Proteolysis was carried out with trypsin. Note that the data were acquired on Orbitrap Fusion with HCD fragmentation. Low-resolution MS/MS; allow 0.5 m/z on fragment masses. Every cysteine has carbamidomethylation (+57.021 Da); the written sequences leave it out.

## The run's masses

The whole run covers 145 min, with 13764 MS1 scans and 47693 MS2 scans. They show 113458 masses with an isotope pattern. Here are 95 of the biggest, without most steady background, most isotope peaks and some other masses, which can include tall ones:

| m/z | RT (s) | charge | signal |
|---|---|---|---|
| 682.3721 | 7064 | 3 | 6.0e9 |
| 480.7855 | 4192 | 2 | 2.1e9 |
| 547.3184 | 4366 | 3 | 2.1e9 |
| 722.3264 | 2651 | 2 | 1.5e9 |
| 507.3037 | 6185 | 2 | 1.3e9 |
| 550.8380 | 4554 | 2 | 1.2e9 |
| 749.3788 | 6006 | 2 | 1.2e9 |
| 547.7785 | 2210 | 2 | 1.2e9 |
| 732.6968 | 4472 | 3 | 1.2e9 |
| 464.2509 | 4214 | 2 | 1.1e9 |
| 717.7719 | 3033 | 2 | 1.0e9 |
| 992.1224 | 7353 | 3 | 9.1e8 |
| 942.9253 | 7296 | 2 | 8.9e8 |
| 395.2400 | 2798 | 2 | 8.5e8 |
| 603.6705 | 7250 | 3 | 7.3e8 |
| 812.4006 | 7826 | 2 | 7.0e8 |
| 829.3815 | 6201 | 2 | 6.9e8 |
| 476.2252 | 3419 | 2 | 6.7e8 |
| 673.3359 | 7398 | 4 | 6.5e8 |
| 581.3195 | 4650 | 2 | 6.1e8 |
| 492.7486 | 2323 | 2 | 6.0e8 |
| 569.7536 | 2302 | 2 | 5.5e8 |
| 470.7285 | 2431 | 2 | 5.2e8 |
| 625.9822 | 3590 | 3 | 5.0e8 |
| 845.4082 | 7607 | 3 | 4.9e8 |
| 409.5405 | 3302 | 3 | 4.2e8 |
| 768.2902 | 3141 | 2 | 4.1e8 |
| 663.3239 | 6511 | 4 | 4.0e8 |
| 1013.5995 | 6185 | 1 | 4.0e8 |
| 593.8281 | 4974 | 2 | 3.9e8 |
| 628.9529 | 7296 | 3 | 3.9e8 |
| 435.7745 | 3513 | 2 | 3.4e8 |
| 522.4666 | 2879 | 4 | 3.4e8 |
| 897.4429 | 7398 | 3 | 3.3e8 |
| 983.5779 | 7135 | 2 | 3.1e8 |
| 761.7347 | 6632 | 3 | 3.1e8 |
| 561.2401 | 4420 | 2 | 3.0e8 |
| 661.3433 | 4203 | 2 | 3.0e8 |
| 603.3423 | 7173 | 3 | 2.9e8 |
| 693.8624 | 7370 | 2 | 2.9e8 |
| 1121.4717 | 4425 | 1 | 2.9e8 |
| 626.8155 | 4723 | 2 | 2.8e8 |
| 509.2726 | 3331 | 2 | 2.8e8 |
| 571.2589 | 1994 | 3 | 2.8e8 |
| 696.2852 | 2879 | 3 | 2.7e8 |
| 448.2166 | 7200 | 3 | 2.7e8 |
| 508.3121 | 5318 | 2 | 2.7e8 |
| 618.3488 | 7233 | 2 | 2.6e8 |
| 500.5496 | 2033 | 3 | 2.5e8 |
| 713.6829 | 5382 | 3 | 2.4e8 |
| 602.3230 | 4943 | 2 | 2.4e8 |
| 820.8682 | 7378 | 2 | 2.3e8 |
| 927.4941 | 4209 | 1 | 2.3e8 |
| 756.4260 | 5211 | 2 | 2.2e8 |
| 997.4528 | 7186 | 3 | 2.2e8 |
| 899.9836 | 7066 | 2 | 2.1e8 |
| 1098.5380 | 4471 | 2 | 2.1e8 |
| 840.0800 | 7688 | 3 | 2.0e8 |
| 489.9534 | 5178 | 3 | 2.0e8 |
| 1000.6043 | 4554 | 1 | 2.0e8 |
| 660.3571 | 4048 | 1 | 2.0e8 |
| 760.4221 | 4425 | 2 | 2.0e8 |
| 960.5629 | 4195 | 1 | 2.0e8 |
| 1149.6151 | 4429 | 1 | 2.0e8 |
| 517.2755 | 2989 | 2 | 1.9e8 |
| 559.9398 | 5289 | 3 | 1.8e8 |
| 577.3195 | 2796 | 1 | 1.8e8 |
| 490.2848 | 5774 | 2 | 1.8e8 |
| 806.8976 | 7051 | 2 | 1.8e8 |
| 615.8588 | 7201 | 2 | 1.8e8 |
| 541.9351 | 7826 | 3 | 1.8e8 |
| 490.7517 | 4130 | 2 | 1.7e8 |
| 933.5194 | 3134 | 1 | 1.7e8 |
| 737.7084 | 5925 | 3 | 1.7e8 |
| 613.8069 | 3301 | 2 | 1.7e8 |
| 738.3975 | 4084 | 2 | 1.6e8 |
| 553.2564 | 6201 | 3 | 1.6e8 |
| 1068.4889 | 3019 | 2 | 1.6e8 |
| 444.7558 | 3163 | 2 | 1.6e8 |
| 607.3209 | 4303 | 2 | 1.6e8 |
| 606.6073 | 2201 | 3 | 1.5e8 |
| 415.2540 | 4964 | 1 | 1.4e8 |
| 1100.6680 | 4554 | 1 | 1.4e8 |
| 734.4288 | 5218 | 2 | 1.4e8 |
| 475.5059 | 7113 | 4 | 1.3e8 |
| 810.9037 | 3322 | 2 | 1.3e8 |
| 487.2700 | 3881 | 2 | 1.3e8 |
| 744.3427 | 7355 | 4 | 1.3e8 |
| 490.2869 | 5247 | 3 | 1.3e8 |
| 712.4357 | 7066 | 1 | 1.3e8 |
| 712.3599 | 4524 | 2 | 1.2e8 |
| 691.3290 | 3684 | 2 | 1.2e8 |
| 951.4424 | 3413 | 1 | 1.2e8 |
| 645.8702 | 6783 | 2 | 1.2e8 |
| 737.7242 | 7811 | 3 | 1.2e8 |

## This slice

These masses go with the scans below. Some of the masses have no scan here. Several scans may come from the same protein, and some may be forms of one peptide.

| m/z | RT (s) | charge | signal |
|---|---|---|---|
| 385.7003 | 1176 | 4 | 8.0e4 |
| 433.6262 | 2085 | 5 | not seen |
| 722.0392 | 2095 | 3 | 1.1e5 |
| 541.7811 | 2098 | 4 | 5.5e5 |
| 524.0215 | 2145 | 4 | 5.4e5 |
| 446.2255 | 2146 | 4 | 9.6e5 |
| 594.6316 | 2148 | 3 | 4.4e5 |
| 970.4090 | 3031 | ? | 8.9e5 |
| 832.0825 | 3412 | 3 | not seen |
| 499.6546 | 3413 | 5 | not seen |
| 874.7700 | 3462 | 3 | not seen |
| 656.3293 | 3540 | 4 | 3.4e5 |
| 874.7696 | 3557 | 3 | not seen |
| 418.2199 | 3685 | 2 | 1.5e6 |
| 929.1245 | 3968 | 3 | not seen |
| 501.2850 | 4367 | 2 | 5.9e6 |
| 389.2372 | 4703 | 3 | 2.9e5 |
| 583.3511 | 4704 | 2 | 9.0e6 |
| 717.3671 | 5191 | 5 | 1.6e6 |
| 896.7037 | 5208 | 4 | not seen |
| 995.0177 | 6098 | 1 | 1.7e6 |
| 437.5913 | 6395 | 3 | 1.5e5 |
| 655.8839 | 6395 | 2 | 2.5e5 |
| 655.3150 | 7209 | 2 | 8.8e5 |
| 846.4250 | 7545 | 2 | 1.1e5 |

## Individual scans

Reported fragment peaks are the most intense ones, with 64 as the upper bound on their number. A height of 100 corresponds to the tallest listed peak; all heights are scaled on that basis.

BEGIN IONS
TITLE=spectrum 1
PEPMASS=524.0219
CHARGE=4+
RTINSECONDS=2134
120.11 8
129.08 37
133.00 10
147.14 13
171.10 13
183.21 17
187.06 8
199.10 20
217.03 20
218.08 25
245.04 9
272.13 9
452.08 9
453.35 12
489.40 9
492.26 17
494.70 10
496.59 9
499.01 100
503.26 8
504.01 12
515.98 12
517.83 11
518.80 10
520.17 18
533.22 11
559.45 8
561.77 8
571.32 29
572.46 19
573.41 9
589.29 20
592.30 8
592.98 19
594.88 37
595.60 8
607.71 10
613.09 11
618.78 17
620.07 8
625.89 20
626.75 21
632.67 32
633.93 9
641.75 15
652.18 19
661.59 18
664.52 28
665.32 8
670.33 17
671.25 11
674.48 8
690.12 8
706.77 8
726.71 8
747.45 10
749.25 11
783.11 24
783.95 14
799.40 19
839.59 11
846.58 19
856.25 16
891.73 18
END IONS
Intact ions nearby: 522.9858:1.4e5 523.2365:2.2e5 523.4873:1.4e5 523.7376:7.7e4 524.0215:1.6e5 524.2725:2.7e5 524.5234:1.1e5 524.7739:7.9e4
Sequences that fit:
1. TPIANGSLGHDIHHPRGDAK (0.99)
Ions assigned: 129.08 [y1-18], 147.14 [y1], 171.10 [a2], 199.10 [b2], 218.08 [y2], 515.98 [y9(2+)], 594.88 [y17(3+)], 632.67 [y18(3+)], 641.75 [y11(2+)], 670.33 [y12(2+)], 856.25 [y16(2+)], 891.73 [y17(2+)]

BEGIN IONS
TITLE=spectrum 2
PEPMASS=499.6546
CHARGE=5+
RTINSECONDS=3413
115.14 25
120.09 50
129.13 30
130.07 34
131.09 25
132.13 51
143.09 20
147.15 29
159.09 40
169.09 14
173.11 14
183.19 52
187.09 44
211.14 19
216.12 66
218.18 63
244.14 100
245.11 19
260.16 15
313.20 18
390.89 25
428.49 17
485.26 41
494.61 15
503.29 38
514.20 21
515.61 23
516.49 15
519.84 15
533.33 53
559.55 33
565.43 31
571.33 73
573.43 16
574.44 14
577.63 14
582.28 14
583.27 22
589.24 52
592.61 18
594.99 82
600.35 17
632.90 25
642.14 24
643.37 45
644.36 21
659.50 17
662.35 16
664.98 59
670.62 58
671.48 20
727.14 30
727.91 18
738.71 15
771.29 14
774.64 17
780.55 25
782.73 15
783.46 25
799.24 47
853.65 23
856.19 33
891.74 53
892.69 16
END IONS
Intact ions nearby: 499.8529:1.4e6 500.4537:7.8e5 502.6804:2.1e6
Against scan 1, this peptide measures about 401.18 Da heavier. Recurring here: scan 1's y1, y2, y11(2+), y12(2+), y16(2+), y17(2+) and y17(3+). Shifted by that mass: scan 1's b2 to 600.35 (b6 here).
Sequences that fit:
1. GWSATPIANGSLGHDIHHPRGDAK (0.99)
Ions assigned: 129.13 [y1-18], 147.15 [y1], 159.09 [imm W], 216.12 [a2], 218.18 [y2], 244.14 [b2], 313.20 [b3-18], 390.89 [y7(2+)], 485.26 [y13(3+) or b5-18], 503.29 [b5], 514.20 [y14(3+)], 533.33 [y15(3+)], 571.33 [y16(3+)], 573.43 [y10(2+)], 582.28 [b6-18], 594.99 [y17(3+)], 600.35 [b6], 642.14 [y11(2+)], 643.37 [y6], 644.36 [y6 M+1], 664.98 [y19(3+)], 670.62 [y12(2+)], 727.14 [y13(2+)], 780.55 [y7 or b16-18(2+)], 799.24 [y15(2+)], 856.19 [y16(2+)], 891.74 [y17(2+)]

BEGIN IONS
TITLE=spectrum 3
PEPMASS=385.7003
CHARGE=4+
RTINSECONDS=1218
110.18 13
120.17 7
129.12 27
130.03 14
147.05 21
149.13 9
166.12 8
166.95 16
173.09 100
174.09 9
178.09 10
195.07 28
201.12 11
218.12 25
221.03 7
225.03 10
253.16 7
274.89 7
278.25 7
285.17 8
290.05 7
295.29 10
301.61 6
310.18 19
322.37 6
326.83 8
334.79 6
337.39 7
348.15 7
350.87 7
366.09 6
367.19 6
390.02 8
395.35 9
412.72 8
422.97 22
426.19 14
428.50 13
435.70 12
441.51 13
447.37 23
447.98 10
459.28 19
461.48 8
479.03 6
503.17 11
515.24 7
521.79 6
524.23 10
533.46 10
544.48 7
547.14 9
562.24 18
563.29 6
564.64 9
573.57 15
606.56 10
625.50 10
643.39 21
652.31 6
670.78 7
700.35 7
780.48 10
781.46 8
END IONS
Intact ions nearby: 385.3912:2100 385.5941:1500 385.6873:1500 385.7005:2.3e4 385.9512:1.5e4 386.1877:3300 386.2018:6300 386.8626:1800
Compared with scan 2, this peptide measures about 954.46 Da lighter. Recurring here: scan 2's y1, y2, y6 and y10(2+). Shifted by that mass, divided by the ion's charge: that scan's y15(2+) to 322.37 (y6(2+) here).
Sequences that fit:
1. SLGHDIHHPRGDAK (0.99)
Ions assigned: 110.18 [imm H], 129.12 [y1-18], 147.05 [y1], 173.09 [a2], 201.12 [b2], 218.12 [y2], 322.37 [y6(2+)], 390.02 [y4], 395.35 [b4], 428.50 [y11(3+)], 447.37 [y12(3+)], 459.28 [y8(2+)], 573.57 [y10(2+)], 643.39 [y6], 780.48 [y7]

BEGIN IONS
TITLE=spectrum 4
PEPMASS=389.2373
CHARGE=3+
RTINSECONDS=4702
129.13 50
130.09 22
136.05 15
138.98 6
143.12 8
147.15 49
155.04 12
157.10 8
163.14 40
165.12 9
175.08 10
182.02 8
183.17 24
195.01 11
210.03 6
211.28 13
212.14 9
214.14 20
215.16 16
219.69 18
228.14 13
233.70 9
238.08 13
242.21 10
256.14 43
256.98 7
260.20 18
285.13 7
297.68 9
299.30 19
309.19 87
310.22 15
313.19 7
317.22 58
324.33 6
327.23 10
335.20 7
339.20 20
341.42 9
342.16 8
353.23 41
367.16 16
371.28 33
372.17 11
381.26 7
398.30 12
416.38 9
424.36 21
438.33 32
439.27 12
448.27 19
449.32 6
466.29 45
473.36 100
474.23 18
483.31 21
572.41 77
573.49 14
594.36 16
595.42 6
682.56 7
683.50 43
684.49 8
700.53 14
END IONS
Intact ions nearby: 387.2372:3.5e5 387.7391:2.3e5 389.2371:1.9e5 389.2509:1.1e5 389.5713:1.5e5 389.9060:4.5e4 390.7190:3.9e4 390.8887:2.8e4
Sequences that fit:
1. PGTPLQVGVGLK (0.99)
Ions assigned: 129.13 [y1-18], 147.15 [y1], 155.04 [b2], 228.14 [a3], 242.21 [y2-18], 256.14 [b3], 260.20 [y2], 297.68 [b6(2+)], 317.22 [y3], 335.20 [b4-18], 353.23 [b4], 398.30 [y4-18], 416.38 [y4 or b9-18(2+)], 448.27 [b5-18], 449.32 [b5-18 M+1], 466.29 [b5], 473.36 [y5], 474.23 [y5 M+1], 572.41 [y6], 573.49 [y6 M+1], 594.36 [b6], 595.42 [b6 M+1], 700.53 [y7]

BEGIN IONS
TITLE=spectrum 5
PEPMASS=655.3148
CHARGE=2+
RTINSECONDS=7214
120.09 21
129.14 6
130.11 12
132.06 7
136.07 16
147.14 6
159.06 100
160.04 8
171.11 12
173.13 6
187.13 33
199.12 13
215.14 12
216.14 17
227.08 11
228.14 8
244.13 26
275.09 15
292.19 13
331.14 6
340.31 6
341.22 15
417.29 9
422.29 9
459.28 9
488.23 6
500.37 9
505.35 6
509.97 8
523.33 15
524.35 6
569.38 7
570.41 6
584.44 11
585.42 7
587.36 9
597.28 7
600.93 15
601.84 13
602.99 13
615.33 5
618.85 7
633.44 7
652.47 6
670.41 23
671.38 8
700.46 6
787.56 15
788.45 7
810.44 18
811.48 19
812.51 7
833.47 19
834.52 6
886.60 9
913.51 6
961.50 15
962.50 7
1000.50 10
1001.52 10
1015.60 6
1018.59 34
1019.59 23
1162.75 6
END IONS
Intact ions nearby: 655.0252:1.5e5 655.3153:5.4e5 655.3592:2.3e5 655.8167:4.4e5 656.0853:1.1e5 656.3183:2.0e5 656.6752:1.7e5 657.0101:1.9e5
Sequences that fit:
1. TPPAGVFYQGWS (0.99)
Ions assigned: 120.09 [imm F], 136.07 [imm Y], 159.06 [imm W], 171.11 [a2], 199.12 [b2], 292.19 [y2], 331.14 [y3-18], 459.28 [y4-18], 505.35 [b6-18], 523.33 [b6], 524.35 [b6 M+1], 652.47 [b7-18], 670.41 [b7], 671.38 [b7 M+1], 833.47 [b8], 834.52 [b8 M+1], 886.60 [y7], 961.50 [b9], 962.50 [b9 M+1], 1000.50 [b10-18], 1001.52 [b10-17], 1018.59 [b10], 1019.59 [b10 M+1]

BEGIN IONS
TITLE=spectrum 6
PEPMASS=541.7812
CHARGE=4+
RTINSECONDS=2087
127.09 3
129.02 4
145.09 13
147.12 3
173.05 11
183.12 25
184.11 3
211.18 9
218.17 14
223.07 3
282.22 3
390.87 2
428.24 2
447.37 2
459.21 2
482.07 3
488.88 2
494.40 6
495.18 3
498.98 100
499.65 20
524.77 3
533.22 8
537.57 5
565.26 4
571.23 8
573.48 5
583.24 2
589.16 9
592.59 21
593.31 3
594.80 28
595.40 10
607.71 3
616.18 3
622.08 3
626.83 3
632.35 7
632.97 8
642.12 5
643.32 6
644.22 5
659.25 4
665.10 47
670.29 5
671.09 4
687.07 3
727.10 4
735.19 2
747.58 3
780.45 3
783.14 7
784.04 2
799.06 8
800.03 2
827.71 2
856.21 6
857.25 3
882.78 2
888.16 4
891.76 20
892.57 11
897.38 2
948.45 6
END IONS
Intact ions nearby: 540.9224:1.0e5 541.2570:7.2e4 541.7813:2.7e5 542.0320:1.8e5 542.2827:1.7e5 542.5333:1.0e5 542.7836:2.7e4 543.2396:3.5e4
Against scan 1, this peptide measures about 71.04 Da heavier. Recurring here: scan 1's y1, y2, y12(2+), y17(2+) and y17(3+).
Sequences that fit:
1. ATPIANGSLGHDIHHPRGDAK (0.99)
Ions assigned: 145.09 [a2], 147.12 [y1], 173.05 [b2], 218.17 [y2], 533.22 [y15(3+)], 571.23 [y16(3+)], 573.48 [y10(2+)], 592.59 [b17(3+)], 594.80 [y17(3+)], 643.32 [y6], 665.10 [y19(3+)], 670.29 [y12(2+)], 780.45 [y7], 799.06 [y15(2+)], 891.76 [y17(2+)]

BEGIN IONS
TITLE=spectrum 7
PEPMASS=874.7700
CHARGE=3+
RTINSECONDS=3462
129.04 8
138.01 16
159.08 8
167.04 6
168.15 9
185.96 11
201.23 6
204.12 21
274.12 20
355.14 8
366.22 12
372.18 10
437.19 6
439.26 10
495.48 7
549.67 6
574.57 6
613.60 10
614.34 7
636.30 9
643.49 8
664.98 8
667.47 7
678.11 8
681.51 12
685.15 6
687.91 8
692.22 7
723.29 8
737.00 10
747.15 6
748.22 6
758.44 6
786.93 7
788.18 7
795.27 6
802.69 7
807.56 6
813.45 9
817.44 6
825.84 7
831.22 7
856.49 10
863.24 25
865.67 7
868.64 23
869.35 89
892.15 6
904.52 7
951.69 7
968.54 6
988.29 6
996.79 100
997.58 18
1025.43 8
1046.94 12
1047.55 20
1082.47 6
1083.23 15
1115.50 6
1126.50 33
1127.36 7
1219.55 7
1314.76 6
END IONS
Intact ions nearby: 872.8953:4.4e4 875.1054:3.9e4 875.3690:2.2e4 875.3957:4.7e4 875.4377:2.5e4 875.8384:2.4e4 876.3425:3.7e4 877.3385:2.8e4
Sequences that fit:
1. QGWSATPIANGSLGHDIHHPRGDAK (0.85)
Ions assigned: 129.04 [y1-18], 159.08 [imm W], 167.04 [y3(2+)], 185.96 [b2], 355.14 [b3-17], 372.18 [b3 or y4-18], 813.45 [a8 or y23(3+)], 868.64 [precursor-18(3+)], 996.79 [y19(2+)], 1046.94 [y20(2+)], 1082.47 [y21(2+)], 1126.50 [y22(2+)]

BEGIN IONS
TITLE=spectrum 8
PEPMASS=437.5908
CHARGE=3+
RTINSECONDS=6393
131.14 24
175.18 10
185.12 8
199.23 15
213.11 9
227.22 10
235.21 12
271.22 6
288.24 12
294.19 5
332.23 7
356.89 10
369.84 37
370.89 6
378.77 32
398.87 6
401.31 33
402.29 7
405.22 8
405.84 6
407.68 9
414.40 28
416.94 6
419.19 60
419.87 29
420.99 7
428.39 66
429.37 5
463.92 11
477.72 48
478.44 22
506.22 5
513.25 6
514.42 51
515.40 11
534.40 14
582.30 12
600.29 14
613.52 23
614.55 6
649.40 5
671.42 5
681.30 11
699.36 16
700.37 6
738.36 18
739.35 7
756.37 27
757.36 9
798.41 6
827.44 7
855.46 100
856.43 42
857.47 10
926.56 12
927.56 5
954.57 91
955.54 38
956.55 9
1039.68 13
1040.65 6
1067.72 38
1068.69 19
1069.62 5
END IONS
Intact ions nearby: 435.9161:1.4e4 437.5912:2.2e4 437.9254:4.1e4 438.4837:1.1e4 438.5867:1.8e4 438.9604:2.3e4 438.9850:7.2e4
Sequences that fit:
1. AAKALGQATNPIR (0.90)
Ions assigned: 175.18 [y1], 288.24 [y2], 419.87 [y8-18(2+)], 428.39 [y8(2+)], 463.92 [b10(2+)], 582.30 [y5-18], 600.29 [y5], 671.42 [y6], 926.56 [b10], 927.56 [b10 M+1]

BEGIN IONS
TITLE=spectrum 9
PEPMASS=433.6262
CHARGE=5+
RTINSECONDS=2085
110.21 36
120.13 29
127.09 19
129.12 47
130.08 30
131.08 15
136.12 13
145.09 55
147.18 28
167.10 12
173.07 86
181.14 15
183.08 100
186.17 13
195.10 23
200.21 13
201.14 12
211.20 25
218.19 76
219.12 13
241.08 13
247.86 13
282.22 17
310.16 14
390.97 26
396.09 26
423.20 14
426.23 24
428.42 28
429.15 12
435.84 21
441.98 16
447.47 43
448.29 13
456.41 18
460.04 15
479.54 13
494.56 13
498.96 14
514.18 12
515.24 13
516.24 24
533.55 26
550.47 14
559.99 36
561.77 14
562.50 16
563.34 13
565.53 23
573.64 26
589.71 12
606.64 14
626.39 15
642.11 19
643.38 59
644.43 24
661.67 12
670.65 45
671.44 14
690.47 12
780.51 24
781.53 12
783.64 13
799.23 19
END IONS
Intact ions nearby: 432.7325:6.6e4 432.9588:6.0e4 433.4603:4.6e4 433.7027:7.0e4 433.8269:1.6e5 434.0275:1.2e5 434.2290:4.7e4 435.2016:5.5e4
Same neutral mass as scan 6, in a different charge state and at about the same time. Shared peaks include scan 6's b2, y1, y2, y6, y7, y12(2+) and y15(2+).
Sequences that fit:
1. ATPIANGSLGHDIHHPRGDAK (0.99)
Ions assigned: 110.21 [imm H], 129.12 [y1-18], 145.09 [a2], 147.18 [y1], 173.07 [b2], 200.21 [y2-18], 218.19 [y2], 441.98 [b10(2+)], 447.47 [y12(3+)], 642.11 [y11(2+)], 643.38 [y6], 644.43 [y6 M+1], 670.65 [y12(2+)], 780.51 [y7], 781.53 [y7 M+1], 799.23 [y15(2+)]

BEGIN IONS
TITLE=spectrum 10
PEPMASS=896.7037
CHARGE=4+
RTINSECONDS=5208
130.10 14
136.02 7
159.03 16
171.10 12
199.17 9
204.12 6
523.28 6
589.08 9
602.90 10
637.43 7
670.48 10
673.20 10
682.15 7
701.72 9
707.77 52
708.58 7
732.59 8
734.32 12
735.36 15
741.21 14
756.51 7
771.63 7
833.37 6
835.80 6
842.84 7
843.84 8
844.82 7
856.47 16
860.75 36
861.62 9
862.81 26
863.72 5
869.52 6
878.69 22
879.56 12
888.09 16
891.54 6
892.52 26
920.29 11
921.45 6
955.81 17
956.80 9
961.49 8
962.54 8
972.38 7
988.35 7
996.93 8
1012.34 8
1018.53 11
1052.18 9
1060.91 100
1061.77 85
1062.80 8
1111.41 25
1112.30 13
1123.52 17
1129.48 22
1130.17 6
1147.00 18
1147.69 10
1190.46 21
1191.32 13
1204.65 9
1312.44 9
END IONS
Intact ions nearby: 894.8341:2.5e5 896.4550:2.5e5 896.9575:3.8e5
Compared with scan 5, the neutral mass is about 2274.17 Da heavier. Recurring here: scan 5's b2, b6, b7, b8, b9 and b10.
Sequences that fit:
1. TPPAGVFYQGWSATPIAN(deam)GSLGHDIHHPRGDAKK (0.90)
Ions assigned: 130.10 [y1-17], 136.02 [imm Y], 159.03 [imm W], 171.10 [a2], 199.17 [b2], 523.28 [b6], 602.90 [b11(2+)], 637.43 [y11(2+)], 670.48 [b7], 707.77 [y20(3+)], 732.59 [b14(2+)], 734.32 [y13(2+)], 771.63 [y7], 833.37 [b8], 856.47 [y24(3+)], 891.54 [y8-17], 892.52 [precursor-18(4+)], 920.29 [y17(2+)], 955.81 [y18(2+)], 961.49 [b9], 972.38 [y27(3+)], 1012.34 [y19(2+)], 1018.53 [b10], 1052.18 [y20-18(2+)], 1060.91 [y20(2+)], 1111.41 [y21(2+)], 1129.48 [y32(3+)], 1190.46 [y23(2+)], 1204.65 [b11], 1312.44 [y25(2+)]

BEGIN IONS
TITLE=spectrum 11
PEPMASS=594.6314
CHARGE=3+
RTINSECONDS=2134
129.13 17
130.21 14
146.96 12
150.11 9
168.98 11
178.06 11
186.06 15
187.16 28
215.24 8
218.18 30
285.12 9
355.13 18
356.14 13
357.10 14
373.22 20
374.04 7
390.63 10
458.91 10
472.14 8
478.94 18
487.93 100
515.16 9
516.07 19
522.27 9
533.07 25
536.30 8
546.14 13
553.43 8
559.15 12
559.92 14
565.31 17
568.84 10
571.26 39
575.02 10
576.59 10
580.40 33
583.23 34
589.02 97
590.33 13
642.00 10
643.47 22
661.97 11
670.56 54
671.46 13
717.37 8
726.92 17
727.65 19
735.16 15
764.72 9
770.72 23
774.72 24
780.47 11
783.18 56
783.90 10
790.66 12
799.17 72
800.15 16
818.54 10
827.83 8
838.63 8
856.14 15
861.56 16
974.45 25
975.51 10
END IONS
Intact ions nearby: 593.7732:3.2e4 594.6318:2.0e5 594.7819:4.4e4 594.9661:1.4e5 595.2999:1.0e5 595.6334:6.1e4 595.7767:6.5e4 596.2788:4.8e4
Compared with scan 3, this peptide measures about 242.10 Da heavier. Recurring here: that scan's y1, y2, y6 and y7.
Sequences that fit:
1. ANGSLGHDIHHPRGDAK (0.99)
Ions assigned: 129.13 [y1-18], 146.96 [y1], 186.06 [b2], 218.18 [y2], 373.22 [y4-17], 374.04 [y4-17 M+1], 516.07 [y9(2+)], 546.14 [y5 or b16(3+)], 571.26 [y16(3+)], 589.02 [precursor-18(3+)], 642.00 [y11(2+)], 643.47 [y6], 670.56 [y12(2+)], 726.92 [y13(2+)], 770.72 [y14(2+)], 780.47 [y7], 783.18 [b15(2+)], 799.17 [y15(2+)], 818.54 [b16(2+)], 856.14 [y16(2+)]

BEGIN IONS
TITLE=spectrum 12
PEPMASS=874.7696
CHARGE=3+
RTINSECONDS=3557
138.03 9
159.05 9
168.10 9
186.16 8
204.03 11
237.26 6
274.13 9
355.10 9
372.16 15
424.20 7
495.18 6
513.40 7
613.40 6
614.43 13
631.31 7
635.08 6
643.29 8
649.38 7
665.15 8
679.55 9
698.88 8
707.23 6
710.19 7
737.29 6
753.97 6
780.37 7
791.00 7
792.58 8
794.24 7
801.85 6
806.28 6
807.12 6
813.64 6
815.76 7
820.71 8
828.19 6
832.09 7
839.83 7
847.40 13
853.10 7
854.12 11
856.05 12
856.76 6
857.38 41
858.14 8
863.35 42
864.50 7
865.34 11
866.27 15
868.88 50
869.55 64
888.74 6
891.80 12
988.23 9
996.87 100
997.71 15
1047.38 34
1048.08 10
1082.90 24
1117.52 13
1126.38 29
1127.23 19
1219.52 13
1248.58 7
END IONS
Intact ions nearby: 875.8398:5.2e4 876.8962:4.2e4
Same precursor as scan 7, but 2 min later. Recurring here: scan 7's b2, y19(2+), y20(2+), y21(2+) and y22(2+).
Sequences that fit:
1. QGWSATPIANGSLGHDIHHPRGDAK (0.99)
Ions assigned: 159.05 [imm W], 168.10 [b2-18], 186.16 [b2], 355.10 [b3-17], 372.16 [b3], 613.40 [b6-18], 631.31 [b6], 643.29 [y6], 780.37 [y7], 847.40 [y16-17(2+) or y16-18(2+)], 856.05 [y16(2+)], 868.88 [precursor-18(3+)], 891.80 [y17(2+)], 996.87 [y19(2+)], 1047.38 [y20(2+)], 1082.90 [y21(2+)], 1126.38 [y22(2+)], 1219.52 [y23(2+)]

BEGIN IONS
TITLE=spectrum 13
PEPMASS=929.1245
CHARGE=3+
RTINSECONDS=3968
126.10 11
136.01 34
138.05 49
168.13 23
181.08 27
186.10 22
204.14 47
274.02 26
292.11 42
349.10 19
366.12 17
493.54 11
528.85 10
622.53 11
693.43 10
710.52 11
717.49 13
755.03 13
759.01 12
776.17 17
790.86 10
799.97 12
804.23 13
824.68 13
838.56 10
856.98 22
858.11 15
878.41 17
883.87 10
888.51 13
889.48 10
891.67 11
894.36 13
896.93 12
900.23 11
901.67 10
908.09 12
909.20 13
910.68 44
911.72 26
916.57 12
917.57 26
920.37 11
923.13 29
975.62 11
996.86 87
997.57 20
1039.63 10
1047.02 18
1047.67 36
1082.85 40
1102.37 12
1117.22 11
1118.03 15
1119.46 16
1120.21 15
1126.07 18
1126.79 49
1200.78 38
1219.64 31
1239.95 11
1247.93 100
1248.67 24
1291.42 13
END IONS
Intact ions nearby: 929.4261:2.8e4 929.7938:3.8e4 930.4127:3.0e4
Compared with scan 7, the neutral mass is about 163.06 Da heavier. The peaks in common include that scan's y19(2+), y20(2+), y21(2+) and y22(2+). Shifted by that mass: that scan's b2 to 349.10 (b3 here).
Sequences that fit:
1. YQGWSATPIANGSLGHDIHHPRGDAK (0.90)
Ions assigned: 136.01 [imm Y], 274.02 [b2-18 or y5(2+)], 292.11 [b2], 349.10 [b3], 693.43 [b6], 856.98 [b24(3+)], 878.41 [b17(2+)], 891.67 [y17(2+)], 917.57 [y8], 923.13 [precursor-18(3+)], 996.86 [y19(2+)], 1047.02 [y20(2+)], 1082.85 [y21(2+)], 1117.22 [y22-18(2+)], 1126.07 [y22(2+)], 1247.93 [y24(2+)]

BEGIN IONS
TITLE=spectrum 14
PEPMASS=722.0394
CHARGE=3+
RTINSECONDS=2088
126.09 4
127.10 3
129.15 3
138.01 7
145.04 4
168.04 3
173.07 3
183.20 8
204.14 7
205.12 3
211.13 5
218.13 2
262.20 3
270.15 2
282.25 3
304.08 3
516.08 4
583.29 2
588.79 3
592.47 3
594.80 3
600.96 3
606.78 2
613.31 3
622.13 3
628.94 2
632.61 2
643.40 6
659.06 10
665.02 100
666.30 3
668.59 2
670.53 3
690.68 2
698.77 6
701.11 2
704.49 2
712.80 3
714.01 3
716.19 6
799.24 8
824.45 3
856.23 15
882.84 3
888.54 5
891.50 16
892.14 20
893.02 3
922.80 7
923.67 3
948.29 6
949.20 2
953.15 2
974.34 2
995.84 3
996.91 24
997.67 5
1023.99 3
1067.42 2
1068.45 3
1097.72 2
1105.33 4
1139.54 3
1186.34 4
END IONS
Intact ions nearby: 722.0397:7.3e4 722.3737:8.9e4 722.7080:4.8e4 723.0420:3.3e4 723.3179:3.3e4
Same neutral mass as scan 6, in a different charge state and at about the same time. The peaks in common include scan 6's b2, y2, y6, y12(2+), y15(2+), y17(2+) and y19(3+).
Sequences that fit:
1. ATPIANGSLGHDIHHPRGDAK (0.99)
Ions assigned: 129.15 [y1-18], 145.04 [a2], 173.07 [b2], 218.13 [y2], 270.15 [b3], 643.40 [y6], 659.06 [y19-18(3+) or y19-17(3+)], 665.02 [y19(3+)], 670.53 [y12(2+)], 799.24 [y15(2+)], 856.23 [y16(2+)], 891.50 [y17(2+)], 996.91 [y19(2+)]

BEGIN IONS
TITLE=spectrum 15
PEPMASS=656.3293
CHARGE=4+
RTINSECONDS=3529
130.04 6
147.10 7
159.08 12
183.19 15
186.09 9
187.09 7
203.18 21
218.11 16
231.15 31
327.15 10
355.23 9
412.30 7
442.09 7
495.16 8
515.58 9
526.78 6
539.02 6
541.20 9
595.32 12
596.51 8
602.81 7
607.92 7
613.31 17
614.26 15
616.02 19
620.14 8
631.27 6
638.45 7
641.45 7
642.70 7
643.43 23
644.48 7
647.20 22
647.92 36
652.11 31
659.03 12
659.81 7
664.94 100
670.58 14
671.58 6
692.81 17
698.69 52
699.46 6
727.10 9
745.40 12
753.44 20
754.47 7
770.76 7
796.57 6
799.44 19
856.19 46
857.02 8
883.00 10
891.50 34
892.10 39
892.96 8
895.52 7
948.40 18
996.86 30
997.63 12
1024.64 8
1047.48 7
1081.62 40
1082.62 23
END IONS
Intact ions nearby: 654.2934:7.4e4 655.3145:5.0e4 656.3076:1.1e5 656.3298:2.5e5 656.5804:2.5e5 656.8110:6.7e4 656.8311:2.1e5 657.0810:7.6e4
Same neutral mass as scan 12, in a different charge state and at about the same time. Shared peaks include that scan's b2, b6, y6, y16(2+), y17(2+) and y19(2+).
Sequences that fit:
1. QGWSATPIANGSLGHDIHHPRGDAK (0.99)
Ions assigned: 130.04 [y1-17], 147.10 [y1], 159.08 [imm W], 186.09 [b2], 218.11 [y2], 355.23 [b3-17], 442.09 [b4-17], 613.31 [b6-18], 631.27 [b6], 643.43 [y6], 644.48 [y6 M+1], 652.11 [precursor-18(4+)], 664.94 [y19(3+)], 670.58 [y12(2+)], 698.69 [y20(3+)], 727.10 [y13(2+)], 856.19 [y16(2+)], 891.50 [y17(2+)], 895.52 [b9-17], 948.40 [y18(2+)], 996.86 [y19(2+)]

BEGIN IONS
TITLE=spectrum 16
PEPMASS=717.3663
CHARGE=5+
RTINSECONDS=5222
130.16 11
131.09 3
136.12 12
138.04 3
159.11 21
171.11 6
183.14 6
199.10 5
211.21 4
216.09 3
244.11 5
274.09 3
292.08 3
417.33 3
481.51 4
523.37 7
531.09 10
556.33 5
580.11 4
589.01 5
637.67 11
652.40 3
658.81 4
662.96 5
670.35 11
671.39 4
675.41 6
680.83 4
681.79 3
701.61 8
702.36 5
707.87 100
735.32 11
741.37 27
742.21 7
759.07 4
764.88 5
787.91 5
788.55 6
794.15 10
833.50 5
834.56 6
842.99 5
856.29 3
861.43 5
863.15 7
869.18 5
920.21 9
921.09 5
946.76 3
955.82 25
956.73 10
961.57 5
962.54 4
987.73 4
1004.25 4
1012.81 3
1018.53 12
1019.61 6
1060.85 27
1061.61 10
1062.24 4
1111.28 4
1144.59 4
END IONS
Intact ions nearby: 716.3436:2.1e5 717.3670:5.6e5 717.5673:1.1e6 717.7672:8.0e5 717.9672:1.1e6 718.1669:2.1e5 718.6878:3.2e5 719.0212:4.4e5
Against scan 10, this peptide measures about 0.99 Da lighter. Shared peaks include that scan's b8, b9, b10, y17(2+), y18(2+), y20(2+), y20(3+) and y21(2+).
Sequences that fit:
1. TPPAGVFYQGWSATPIANGSLGHDIHHPRGDAKK (0.99)
Ions assigned: 130.16 [y1-17], 136.12 [imm Y], 159.11 [imm W], 171.11 [a2], 199.10 [b2], 637.67 [y18(3+) or y11(2+)], 652.40 [b7-18], 670.35 [b7], 671.39 [b7 M+1], 707.87 [y20(3+)], 735.32 [y21-18(3+)], 741.37 [y21(3+)], 794.15 [y23(3+)], 833.50 [b8], 920.21 [y17(2+)], 955.82 [y18(2+)], 961.57 [b9], 1018.53 [b10], 1019.61 [b10 M+1], 1060.85 [y20(2+)], 1111.28 [y21(2+)]

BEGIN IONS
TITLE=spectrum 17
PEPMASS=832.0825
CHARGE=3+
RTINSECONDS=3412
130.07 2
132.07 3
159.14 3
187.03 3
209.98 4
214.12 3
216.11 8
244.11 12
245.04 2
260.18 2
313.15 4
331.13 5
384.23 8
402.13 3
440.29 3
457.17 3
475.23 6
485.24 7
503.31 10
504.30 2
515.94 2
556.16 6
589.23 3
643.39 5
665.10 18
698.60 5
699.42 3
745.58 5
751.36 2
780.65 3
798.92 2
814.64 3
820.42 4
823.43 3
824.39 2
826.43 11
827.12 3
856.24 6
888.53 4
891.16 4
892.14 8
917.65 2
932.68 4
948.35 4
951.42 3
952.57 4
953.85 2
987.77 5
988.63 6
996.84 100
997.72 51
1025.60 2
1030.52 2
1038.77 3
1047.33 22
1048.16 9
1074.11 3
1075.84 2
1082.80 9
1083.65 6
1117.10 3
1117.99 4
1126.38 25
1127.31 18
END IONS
The same neutral mass as scan 2, in a different charge state and at about the same time. Shared peaks include that scan's b2, b5, y6, y15(2+) and y19(3+).
Sequences that fit:
1. GWSATPIANGSLGHDIHHPRGDAK (0.99)
Ions assigned: 130.07 [y1-17], 159.14 [imm W], 216.11 [a2], 244.11 [b2], 331.13 [b3], 384.23 [b4-18], 402.13 [b4], 503.31 [b5], 504.30 [b5 M+1], 643.39 [y6], 665.10 [y19(3+)], 798.92 [y15(2+)], 826.43 [precursor-18(3+)], 996.84 [y19(2+)], 1030.52 [y9], 1047.33 [y20(2+)], 1082.80 [y21(2+)], 1126.38 [y22(2+)]

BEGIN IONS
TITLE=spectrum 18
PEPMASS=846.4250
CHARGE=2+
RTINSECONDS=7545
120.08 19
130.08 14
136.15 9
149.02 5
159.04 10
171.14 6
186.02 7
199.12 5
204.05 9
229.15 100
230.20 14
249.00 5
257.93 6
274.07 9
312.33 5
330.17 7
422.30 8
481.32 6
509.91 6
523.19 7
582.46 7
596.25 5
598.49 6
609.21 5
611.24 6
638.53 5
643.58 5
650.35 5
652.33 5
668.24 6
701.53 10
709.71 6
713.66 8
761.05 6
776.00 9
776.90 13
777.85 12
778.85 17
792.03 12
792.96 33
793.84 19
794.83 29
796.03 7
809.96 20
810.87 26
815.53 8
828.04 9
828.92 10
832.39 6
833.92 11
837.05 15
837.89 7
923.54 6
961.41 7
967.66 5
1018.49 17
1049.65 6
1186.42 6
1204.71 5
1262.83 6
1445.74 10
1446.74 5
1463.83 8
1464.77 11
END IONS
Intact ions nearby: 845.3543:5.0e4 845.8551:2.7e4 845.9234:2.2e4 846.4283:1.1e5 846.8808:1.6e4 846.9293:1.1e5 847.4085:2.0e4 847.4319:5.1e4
Against scan 5, the neutral mass is about 382.22 Da heavier. Shared peaks include that scan's b2, b6, b9 and b10.
Sequences that fit:
1. TPPAGVFYQGWSATPI (0.99)
Ions assigned: 120.08 [imm F], 136.15 [imm Y], 159.04 [imm W], 171.14 [a2], 199.12 [b2], 229.15 [y2], 312.33 [y3-18], 330.17 [y3], 523.19 [b6], 652.33 [b7-18], 815.53 [b8-18], 961.41 [b9], 1018.49 [b10], 1186.42 [b11-18], 1204.71 [b11], 1445.74 [b14-18], 1463.83 [b14]

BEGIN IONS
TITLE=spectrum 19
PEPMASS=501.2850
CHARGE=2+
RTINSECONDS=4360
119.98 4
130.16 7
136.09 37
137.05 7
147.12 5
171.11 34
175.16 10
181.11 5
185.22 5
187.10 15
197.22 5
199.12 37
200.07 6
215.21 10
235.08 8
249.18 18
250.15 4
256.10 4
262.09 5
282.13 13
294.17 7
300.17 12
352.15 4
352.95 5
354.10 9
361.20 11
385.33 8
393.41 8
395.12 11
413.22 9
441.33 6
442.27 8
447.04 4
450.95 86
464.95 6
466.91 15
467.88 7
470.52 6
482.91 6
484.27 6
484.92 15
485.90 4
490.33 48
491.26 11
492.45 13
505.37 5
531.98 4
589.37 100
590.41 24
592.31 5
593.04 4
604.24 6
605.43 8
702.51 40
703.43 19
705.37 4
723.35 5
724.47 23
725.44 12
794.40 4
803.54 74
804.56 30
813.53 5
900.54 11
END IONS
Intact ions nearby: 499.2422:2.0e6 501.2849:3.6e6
Sequences that fit:
1. VVTLEVEGR (0.95)
Ions assigned: 171.11 [a2], 175.16 [y1], 181.11 [b2-18], 199.12 [b2], 215.21 [y2-17], 282.13 [b3-18], 300.17 [b3], 361.20 [y3], 385.33 [a4], 413.22 [b4], 442.27 [y4-18], 492.45 [precursor-18(2+)], 589.37 [y5], 590.41 [y5 M+1], 702.51 [y6], 703.43 [y6 M+1], 803.54 [y7], 804.56 [y7 M+1]

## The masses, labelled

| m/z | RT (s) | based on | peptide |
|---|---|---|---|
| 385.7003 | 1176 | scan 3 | SLGHDIHHPRGDAK |
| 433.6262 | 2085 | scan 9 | ATPIANGSLGHDIHHPRGDAK |
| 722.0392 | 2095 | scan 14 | ATPIANGSLGHDIHHPRGDAK |
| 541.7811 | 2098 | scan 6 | ATPIANGSLGHDIHHPRGDAK |
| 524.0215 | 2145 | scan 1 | TPIANGSLGHDIHHPRGDAK |
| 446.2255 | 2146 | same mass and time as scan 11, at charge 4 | ANGSLGHDIHHPRGDAK |
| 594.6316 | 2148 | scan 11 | ANGSLGHDIHHPRGDAK |
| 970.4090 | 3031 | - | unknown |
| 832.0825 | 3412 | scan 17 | GWSATPIANGSLGHDIHHPRGDAK |
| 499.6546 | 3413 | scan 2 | GWSATPIANGSLGHDIHHPRGDAK |
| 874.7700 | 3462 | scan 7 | QGWSATPIANGSLGHDIHHPRGDAK |
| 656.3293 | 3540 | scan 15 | QGWSATPIANGSLGHDIHHPRGDAK |
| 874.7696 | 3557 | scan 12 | QGWSATPIANGSLGHDIHHPRGDAK |
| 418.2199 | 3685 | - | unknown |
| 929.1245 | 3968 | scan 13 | YQGWSATPIANGSLGHDIHHPRGDAK |
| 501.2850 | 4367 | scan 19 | VVTLEVEGR |
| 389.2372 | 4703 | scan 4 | PGTPLQVGVGLK |
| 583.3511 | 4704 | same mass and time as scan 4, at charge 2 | PGTPLQVGVGLK |
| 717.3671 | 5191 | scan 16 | TPPAGVFYQGWSATPIANGSLGHDIHHPRGDAKK |
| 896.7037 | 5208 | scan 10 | TPPAGVFYQGWSATPIAN(deam)GSLGHDIHHPRGDAKK |
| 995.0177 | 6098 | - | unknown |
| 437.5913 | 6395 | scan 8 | AAKALGQATNPIR |
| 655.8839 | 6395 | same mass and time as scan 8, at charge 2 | AAKALGQATNPIR |
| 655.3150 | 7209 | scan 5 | TPPAGVFYQGWS |
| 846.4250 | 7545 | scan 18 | TPPAGVFYQGWSATPI |